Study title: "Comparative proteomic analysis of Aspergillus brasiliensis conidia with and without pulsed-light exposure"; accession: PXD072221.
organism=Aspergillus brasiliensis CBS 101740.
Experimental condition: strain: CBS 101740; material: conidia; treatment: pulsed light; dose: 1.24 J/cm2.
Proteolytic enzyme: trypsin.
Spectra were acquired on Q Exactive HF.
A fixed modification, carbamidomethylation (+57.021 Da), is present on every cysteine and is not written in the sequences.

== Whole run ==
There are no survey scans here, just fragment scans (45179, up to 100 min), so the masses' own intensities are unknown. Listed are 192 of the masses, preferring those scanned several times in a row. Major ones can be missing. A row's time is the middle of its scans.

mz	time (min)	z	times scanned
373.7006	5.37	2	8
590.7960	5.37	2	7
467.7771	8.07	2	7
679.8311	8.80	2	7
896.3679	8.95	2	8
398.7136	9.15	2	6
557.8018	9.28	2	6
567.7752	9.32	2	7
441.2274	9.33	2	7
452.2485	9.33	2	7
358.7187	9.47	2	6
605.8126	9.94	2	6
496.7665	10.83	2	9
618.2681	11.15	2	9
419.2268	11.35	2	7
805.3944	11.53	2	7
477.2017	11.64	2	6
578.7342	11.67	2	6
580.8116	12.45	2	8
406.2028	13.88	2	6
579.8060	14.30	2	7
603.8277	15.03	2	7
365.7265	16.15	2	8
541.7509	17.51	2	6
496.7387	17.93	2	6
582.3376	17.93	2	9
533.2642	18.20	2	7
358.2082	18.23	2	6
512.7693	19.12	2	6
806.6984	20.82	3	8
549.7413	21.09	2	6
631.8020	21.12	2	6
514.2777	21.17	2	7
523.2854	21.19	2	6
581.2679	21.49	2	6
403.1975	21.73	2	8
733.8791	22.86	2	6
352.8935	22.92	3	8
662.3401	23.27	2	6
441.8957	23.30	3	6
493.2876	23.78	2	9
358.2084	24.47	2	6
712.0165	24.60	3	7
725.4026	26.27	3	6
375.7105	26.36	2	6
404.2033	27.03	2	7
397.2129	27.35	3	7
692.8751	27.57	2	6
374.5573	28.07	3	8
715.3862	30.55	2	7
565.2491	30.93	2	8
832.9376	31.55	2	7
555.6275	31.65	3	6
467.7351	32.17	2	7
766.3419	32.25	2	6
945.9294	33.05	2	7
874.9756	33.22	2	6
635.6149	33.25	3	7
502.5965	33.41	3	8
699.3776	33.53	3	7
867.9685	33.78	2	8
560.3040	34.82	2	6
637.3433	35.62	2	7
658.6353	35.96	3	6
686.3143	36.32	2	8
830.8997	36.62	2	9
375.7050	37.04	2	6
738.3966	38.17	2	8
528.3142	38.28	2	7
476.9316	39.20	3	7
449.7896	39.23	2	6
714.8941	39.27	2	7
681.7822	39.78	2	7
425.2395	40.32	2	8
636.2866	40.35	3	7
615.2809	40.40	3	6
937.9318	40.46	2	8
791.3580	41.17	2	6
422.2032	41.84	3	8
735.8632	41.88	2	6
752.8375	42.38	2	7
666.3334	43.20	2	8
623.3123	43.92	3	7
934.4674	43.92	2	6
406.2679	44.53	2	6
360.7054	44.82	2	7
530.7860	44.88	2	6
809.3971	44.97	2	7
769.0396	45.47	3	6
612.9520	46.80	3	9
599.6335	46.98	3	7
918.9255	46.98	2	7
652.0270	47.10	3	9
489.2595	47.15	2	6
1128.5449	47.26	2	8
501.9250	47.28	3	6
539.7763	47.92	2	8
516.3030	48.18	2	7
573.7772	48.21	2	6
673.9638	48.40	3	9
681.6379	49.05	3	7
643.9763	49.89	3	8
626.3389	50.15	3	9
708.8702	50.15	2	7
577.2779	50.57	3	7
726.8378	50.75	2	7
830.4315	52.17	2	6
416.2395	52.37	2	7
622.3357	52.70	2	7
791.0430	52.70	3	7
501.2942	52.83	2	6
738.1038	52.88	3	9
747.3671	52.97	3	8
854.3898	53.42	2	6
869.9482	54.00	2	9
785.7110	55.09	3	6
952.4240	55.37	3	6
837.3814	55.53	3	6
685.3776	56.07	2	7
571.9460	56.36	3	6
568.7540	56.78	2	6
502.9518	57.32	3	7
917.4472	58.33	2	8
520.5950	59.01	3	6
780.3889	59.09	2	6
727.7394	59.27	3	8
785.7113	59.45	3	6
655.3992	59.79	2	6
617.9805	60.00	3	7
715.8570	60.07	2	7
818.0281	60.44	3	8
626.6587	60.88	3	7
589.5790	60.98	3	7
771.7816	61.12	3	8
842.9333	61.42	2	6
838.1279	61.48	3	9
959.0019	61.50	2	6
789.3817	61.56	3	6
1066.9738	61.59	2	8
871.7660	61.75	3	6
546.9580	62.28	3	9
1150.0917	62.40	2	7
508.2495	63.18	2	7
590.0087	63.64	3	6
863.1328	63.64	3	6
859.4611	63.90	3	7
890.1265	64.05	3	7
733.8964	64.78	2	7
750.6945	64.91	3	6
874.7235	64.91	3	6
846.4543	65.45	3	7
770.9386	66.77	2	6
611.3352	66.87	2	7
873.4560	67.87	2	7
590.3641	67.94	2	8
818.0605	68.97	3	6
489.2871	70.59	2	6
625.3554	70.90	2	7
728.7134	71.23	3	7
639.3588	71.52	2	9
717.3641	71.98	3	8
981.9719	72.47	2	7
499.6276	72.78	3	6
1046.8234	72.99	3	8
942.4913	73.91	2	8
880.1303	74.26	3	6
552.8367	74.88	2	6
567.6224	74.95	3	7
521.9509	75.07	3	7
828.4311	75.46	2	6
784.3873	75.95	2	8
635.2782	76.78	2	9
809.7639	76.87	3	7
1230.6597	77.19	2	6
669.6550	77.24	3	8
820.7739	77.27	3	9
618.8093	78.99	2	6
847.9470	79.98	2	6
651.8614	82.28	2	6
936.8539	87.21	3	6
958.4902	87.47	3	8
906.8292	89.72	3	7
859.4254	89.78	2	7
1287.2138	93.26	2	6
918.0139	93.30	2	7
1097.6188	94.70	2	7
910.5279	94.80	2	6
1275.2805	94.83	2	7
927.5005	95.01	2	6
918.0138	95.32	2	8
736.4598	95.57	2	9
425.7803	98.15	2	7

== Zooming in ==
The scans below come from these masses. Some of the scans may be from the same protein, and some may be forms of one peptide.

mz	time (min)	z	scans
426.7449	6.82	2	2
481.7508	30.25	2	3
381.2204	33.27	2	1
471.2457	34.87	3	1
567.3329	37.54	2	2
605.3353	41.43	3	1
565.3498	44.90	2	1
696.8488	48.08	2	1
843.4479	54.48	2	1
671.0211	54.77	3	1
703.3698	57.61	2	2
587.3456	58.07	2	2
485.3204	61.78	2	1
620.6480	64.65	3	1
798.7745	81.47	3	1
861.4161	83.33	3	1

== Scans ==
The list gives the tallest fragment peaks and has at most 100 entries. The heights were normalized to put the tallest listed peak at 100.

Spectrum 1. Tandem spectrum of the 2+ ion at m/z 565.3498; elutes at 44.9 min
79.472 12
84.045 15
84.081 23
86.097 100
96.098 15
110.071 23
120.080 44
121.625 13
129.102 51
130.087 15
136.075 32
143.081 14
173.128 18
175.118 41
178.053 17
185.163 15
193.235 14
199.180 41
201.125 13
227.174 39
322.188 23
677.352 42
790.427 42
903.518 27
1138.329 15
Candidates:
1) LLIIATTTQR [good, 90%]
From: Vesicular-fusion protein SEC18 (ASPBRDRAFT_51665, A0A1L9UWL6)
Fragment assignments: 86.097 is imm. L/I, 677.352 is y6, 790.427 is y7, 199.180 is a2, 175.118 is y1, 227.174 is b2, 903.518 is y8, 84.045 is imm. Q-NH3

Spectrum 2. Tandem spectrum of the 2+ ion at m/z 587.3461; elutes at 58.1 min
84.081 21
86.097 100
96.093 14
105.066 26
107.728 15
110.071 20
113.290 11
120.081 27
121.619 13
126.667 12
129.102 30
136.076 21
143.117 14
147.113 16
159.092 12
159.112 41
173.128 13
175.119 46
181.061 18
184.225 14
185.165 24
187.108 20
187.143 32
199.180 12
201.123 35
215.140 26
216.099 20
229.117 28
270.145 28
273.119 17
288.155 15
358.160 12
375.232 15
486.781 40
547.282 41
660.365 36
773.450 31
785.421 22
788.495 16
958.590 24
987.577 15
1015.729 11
Candidates:
1) SVTLLLGDTVR [firm, 99%]
From: Sulfate adenylyltransferase (MET3, A0A1L9V2V9)
Fragment assignments: 86.097 is imm. L/I, 175.119 is y1, 159.112 is a2, 547.282 is y5, 660.365 is y6, 773.450 is y7, 270.145 is b3-H2O, 187.108 is b2, 375.232 is y3, 288.155 is b3, 987.577 is y9

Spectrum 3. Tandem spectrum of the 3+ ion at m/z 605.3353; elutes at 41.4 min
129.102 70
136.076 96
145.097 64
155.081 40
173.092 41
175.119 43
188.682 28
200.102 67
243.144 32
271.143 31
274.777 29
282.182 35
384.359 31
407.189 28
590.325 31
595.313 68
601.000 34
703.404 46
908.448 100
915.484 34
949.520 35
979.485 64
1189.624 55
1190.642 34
Candidates:
1) AGAAVIAAPIAPYEESRK [good, 90%]
From: Sulfate adenylyltransferase (MET3, A0A1L9V2V9)
Fragment assignments: 908.448 is y7, 136.076 is imm. Y, 129.102 is y1-H2O, 595.313 is y10++, 200.102 is b3, 979.485 is y8, 1189.624 is y10, 282.182 is API internal, 243.144 is a4, 271.143 is b4

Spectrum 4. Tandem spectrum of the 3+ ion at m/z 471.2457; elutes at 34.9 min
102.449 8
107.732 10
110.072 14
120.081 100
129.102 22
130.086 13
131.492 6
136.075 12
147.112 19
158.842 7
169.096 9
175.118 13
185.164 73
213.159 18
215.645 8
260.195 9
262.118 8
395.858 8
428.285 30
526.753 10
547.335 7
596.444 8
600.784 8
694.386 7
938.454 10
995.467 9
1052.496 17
Candidates:
1) LVFGGDEEHPAIK [firm, 99%]
From: Sulfate adenylyltransferase (MET3, A0A1L9V2V9)
Fragment assignments: 120.081 is imm. F, 185.164 is a2, 428.285 is y4, 129.102 is y1-H2O, 147.112 is y1, 213.159 is b2, 1052.496 is y10, 110.072 is imm. H, 130.086 is y1-NH3, 938.454 is y8, 526.753 is y10++, 169.096 is PA internal, 995.467 is y9, 260.195 is y2, 262.118 is FGG internal, 694.386 is y6

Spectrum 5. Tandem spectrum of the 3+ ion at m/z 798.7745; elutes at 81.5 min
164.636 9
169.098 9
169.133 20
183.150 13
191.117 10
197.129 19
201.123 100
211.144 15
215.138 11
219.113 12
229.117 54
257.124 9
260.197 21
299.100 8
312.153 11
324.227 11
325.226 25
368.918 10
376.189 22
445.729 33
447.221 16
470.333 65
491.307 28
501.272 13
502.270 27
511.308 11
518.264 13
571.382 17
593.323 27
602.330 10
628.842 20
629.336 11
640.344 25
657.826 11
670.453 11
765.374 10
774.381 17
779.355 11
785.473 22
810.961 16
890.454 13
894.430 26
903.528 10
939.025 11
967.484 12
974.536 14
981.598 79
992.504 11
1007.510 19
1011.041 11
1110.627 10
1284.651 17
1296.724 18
Candidates:
1) DIFAAANAPVKWEPVDVTPILK [firm, 99%]
From: Isocitrate dehydrogenase [NAD] subunit 2, mitochondrial (ASPBRDRAFT_511333, A0A1L9UPW0)
Fragment assignments: 201.123 is a2, 981.598 is y9, 470.333 is y4, 229.117 is b2, 491.307 is y9++, 640.344 is y11-NH3++, 785.473 is y7, 376.189 is b3, 260.197 is y2, 169.133 is PV-CO internal, 197.129 is PV internal, 1296.724 is y11, 774.381 is b8, 571.382 is y5, 1284.651 is b12, 810.961 is y14++, 447.221 is b4, 211.144 is PI internal, 974.536 is y18++, 183.150 is PI-CO internal, 518.264 is b5, 219.113 is FA internal, 939.025 is y17++, 670.453 is y6, 324.227 is PIL internal, 312.153 is PVD internal, 1110.627 is y10, 191.117 is FA-CO internal, 903.528 is y16++, 257.124 is AAN internal, 169.098 is AP internal

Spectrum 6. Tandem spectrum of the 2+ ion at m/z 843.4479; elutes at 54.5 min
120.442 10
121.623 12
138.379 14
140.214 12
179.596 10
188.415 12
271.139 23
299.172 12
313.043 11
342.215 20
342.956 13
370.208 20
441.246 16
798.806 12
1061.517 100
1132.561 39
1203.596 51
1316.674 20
Candidates:
1) AGAAVIAAPIAPYEESR [good, 90%]
From: Sulfate adenylyltransferase (MET3, A0A1L9V2V9)
Fragment assignments: 1061.517 is y9, 1203.596 is y11, 1132.561 is y10, 271.139 is b4, 1316.674 is y12, 370.208 is b5, 342.215 is a5, 299.172 is GAAV internal

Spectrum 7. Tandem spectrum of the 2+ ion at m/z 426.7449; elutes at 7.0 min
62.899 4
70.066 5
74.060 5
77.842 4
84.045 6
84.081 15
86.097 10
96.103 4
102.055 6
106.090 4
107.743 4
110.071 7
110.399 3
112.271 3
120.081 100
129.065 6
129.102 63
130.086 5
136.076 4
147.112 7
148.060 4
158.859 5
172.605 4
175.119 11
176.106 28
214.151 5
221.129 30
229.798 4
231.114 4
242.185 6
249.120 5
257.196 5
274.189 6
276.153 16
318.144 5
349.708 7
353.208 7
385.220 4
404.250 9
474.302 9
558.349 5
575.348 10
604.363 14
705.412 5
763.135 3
Candidates:
1) FTSLKKE [good, 95%]
From: Thioredoxin domain-containing protein (ASPBRDRAFT_44112, A0A1L9UHR9)
Fragment assignments: 120.081 is imm. F, 221.129 is a2, 276.153 is y2, 84.081 is imm. K-NH3, 604.363 is y5, 86.097 is imm. L/I, 404.250 is y3, 353.208 is y6++, 84.045 is imm. E-H2O, 102.055 is imm. E, 242.185 is LK internal, 257.196 is KK internal, 318.144 is b3-H2O, 705.412 is y6, 249.120 is b2, 74.060 is imm. T, 231.114 is b2-H2O, 148.060 is y1

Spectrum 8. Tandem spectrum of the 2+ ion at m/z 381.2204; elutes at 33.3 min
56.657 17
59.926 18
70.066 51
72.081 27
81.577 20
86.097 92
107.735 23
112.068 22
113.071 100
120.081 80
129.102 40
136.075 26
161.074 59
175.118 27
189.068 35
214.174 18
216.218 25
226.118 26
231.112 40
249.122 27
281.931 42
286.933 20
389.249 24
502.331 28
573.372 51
Candidates:
1) GMALTIR [fair, 80%]
From: Thioredoxin domain-containing protein (ASPBRDRAFT_44112, A0A1L9UHR9), if the peptide is right
Fragment assignments: 86.097 is imm. L/I, 161.074 is a2, 573.372 is y5, 189.068 is b2, 502.331 is y4, 175.118 is y1, 389.249 is y3

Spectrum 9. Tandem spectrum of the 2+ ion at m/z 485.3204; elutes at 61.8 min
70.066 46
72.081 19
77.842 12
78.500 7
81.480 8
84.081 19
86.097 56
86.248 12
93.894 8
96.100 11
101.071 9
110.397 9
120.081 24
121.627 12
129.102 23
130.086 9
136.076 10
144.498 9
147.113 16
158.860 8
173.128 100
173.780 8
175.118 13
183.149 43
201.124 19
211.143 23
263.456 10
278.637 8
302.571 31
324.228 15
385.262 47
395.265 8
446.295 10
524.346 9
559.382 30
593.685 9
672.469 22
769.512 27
Candidates:
1) SIPLILSVK [firm, 99%]
From: Vesicular-fusion protein SEC18 (ASPBRDRAFT_51665, A0A1L9UWL6)
Fragment assignments: 173.128 is a2, 86.097 is imm. L/I, 385.262 is y7++, 70.066 is imm. P, 183.149 is IP-CO internal, 559.382 is y5, 769.512 is y7, 129.102 is y1-H2O, 211.143 is IP internal, 672.469 is y6, 72.081 is imm. V, 201.124 is b2, 84.081 is imm. K-NH3, 147.113 is y1, 324.228 is IPL internal, 446.295 is y4, 130.086 is y1-NH3, 524.346 is b5

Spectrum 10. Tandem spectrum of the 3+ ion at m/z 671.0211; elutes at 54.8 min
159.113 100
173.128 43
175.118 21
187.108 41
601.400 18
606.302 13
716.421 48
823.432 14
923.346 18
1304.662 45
Candidates:
1) SVAGYKTPYDNVDTVLIR [good, 90%]
From: Isocitrate dehydrogenase [NAD] subunit 2, mitochondrial (ASPBRDRAFT_511333, A0A1L9UPW0)
Fragment assignments: 159.113 is a2, 716.421 is y6, 1304.662 is y11, 187.108 is b2, 175.118 is y1, 601.400 is y5

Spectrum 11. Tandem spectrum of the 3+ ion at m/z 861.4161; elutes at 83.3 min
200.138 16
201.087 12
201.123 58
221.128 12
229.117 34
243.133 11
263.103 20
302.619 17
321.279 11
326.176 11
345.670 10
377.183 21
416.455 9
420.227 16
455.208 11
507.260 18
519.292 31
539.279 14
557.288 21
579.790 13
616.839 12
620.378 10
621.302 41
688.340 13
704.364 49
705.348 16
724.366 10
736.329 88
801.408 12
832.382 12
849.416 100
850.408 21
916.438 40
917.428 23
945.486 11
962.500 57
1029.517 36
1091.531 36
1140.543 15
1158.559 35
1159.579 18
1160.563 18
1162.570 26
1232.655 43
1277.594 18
Candidates:
1) DIAKEFPDIEFDAELLDNSCLK [firm, 99%]
From: Isocitrate dehydrogenase [NAD] subunit 2, mitochondrial (ASPBRDRAFT_511333, A0A1L9UPW0)
Fragment assignments: 849.416 is y7, 736.329 is y6, 201.123 is a2, 962.500 is y8, 704.364 is b6, 621.302 is y5, 916.438 is b8, 1091.531 is y9, 1029.517 is b9, 1158.559 is b10, 229.117 is b2, 1162.570 is y10, 557.288 is b5, 263.103 is FD internal, 1277.594 is y11, 507.260 is y4, 420.227 is y3, 200.138 is AK internal, 1140.543 is b10-H2O, 539.279 is b5-H2O, 579.790 is b10++, 832.382 is y7-NH3, 801.408 is b7, 201.087 is AE internal, 243.133 is IE internal, 945.486 is y8-NH3

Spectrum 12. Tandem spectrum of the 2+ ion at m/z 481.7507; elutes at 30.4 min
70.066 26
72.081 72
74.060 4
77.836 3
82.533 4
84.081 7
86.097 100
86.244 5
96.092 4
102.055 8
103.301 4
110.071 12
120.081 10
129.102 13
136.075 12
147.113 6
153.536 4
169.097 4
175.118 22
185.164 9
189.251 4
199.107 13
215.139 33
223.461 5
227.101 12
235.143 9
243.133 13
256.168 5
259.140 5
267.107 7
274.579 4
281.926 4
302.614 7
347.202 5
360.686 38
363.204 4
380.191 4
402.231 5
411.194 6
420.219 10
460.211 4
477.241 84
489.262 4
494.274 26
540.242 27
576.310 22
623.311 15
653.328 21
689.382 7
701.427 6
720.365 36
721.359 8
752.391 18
Candidates:
1) LEPEFTAR [firm, 98%]
From: Thioredoxin domain-containing protein (ASPBRDRAFT_44112, A0A1L9UHR9)
Fragment assignments: 86.097 is imm. L/I, 477.241 is y4-NH3, 360.686 is y6++, 720.365 is y6, 215.139 is a2, 494.274 is y4, 70.066 is imm. P, 175.118 is y1, 623.311 is y5, 199.107 is EP-CO internal, 243.133 is b2, 227.101 is EP internal, 120.081 is imm. F, 102.055 is imm. E, 347.202 is y3, 74.060 is imm. T
Apparently also in the isolation window: SSVHEIVLVGGSTR/3 at m/z 480.93, with 411.194 is b4, 420.219 is y4, 540.242 is b5, 576.310 is y6, 752.391 is b7

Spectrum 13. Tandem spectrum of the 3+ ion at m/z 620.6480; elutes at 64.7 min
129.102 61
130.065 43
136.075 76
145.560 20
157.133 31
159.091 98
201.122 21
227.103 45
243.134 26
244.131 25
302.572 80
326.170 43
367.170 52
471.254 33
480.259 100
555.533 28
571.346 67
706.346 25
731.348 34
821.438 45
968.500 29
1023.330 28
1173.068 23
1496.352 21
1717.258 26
Candidates:
1) TGAHIPEWFSYPEVVK [good, 90%]
From: Sulfate adenylyltransferase (MET3, A0A1L9V2V9)
Fragment assignments: 480.259 is b5, 159.091 is imm. W, 136.075 is imm. Y, 571.346 is y5, 129.102 is y1-H2O, 367.170 is b4, 227.103 is PE internal, 821.438 is y7, 326.170 is PEV internal, 968.500 is y8, 706.346 is b7

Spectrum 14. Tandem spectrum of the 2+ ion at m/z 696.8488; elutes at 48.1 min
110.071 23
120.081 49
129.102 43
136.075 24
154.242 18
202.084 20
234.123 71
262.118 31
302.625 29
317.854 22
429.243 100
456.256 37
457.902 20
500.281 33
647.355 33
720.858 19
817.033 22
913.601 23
Candidates:
1) NFENQIFAPGQK [good, 90%]
From: Vesicular-fusion protein SEC18 (ASPBRDRAFT_51665, A0A1L9UWL6)
Fragment assignments: 429.243 is y4, 234.123 is a2, 120.081 is imm. F, 129.102 is y1-H2O, 500.281 is y5, 647.355 is y6, 262.118 is b2

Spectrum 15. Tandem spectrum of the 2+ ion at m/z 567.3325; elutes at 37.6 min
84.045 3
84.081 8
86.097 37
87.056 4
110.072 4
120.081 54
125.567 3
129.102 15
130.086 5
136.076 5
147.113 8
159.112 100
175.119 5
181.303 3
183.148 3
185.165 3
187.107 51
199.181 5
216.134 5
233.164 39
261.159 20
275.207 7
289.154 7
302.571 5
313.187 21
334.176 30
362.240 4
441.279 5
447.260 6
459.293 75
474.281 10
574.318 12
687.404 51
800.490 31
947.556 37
Candidates:
1) SVFIIDPSKK [firm, 99%]
From: Thioredoxin domain-containing protein (ASPBRDRAFT_44112, A0A1L9UHR9)
Fragment assignments: 159.112 is a2, 459.293 is y4, 120.081 is imm. F, 187.107 is b2, 687.404 is y6, 233.164 is FI-CO internal, 947.556 is y8, 86.097 is imm. L/I, 800.490 is y7, 334.176 is b3, 313.187 is PSK internal, 261.159 is FI internal, 129.102 is y1-H2O, 574.318 is y5, 474.281 is y8++, 84.081 is imm. K-NH3, 147.113 is y1, 275.207 is y2, 447.260 is b4, 441.279 is y4-H2O, 216.134 is SK internal, 130.086 is y1-NH3, 362.240 is y3

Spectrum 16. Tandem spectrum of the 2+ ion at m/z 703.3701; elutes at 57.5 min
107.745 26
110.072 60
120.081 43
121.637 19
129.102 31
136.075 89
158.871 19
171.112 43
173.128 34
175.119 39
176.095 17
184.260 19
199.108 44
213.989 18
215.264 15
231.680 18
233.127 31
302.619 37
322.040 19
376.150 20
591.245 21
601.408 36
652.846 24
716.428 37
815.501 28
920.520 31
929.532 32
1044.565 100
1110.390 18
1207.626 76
Relative to scan 10, the neutral mass is about 605.32 Da lighter. Recurring here: that scan's y1, y5 and y6.
Candidates:
1) TPYDNVDTVLIR [firm, 99%]
From: Isocitrate dehydrogenase [NAD] subunit 2, mitochondrial (ASPBRDRAFT_511333, A0A1L9UPW0)
Fragment assignments: 1044.565 is y9, 136.075 is imm. Y, 1207.626 is y10, 199.108 is b2, 171.112 is a2, 175.119 is y1, 716.428 is y6, 601.408 is y5, 929.532 is y8, 815.501 is y7, 652.846 is y11++, 591.245 is b5, 376.150 is PYD internal

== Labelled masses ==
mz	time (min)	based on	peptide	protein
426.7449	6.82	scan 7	FTSLKKE	Thioredoxin domain-containing protein (A0A1L9UHR9)
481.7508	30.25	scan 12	LEPEFTAR	Thioredoxin domain-containing protein (A0A1L9UHR9)
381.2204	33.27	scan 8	GMALTIR (uncertain)	Thioredoxin domain-containing protein (A0A1L9UHR9), if the peptide is right
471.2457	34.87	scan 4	LVFGGDEEHPAIK	MET3
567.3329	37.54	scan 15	SVFIIDPSKK	Thioredoxin domain-containing protein (A0A1L9UHR9)
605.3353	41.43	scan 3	AGAAVIAAPIAPYEESRK	MET3
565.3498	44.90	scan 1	LLIIATTTQR	Vesicular-fusion protein SEC18 (A0A1L9UWL6)
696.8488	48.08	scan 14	NFENQIFAPGQK	Vesicular-fusion protein SEC18 (A0A1L9UWL6)
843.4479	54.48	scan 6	AGAAVIAAPIAPYEESR	MET3
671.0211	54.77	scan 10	SVAGYKTPYDNVDTVLIR	Isocitrate dehydrogenase [NAD] subunit 2, mitochondrial (A0A1L9UPW0)
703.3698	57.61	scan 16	TPYDNVDTVLIR	Isocitrate dehydrogenase [NAD] subunit 2, mitochondrial (A0A1L9UPW0)
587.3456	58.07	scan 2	SVTLLLGDTVR	MET3
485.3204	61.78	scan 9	SIPLILSVK	Vesicular-fusion protein SEC18 (A0A1L9UWL6)
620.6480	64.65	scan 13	TGAHIPEWFSYPEVVK	MET3
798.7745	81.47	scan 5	DIFAAANAPVKWEPVDVTPILK	Isocitrate dehydrogenase [NAD] subunit 2, mitochondrial (A0A1L9UPW0)
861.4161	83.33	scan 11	DIAKEFPDIEFDAELLDNSCLK	Isocitrate dehydrogenase [NAD] subunit 2, mitochondrial (A0A1L9UPW0)

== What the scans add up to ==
- Scans 1, 9 and 14: 3 peptides of Vesicular-fusion protein SEC18 (ASPBRDRAFT_51665, A0A1L9UWL6). These scans cover residues 197-208, 215-223 and 711-720 of its 817 residues.
- Scans 2, 3, 4, 6 and 13: 5 peptides of Sulfate adenylyltransferase (MET3, A0A1L9V2V9). These scans cover residues 133-145, 368-383, 427-437 and 468-485 of its 574 residues.
- Scans 5, 10, 11 and 16: 4 peptides of Isocitrate dehydrogenase [NAD] subunit 2, mitochondrial (ASPBRDRAFT_511333, A0A1L9UPW0). These scans cover residues 75-96, 151-168 and 239-260 of its 385 residues.
- Scans 7, 12 and 15: 3 peptides of Thioredoxin domain-containing protein (ASPBRDRAFT_44112, A0A1L9UHR9). These scans cover residues 60-67, 135-144 and 216-222 of its 222 residues. Scan 8 may belong here too.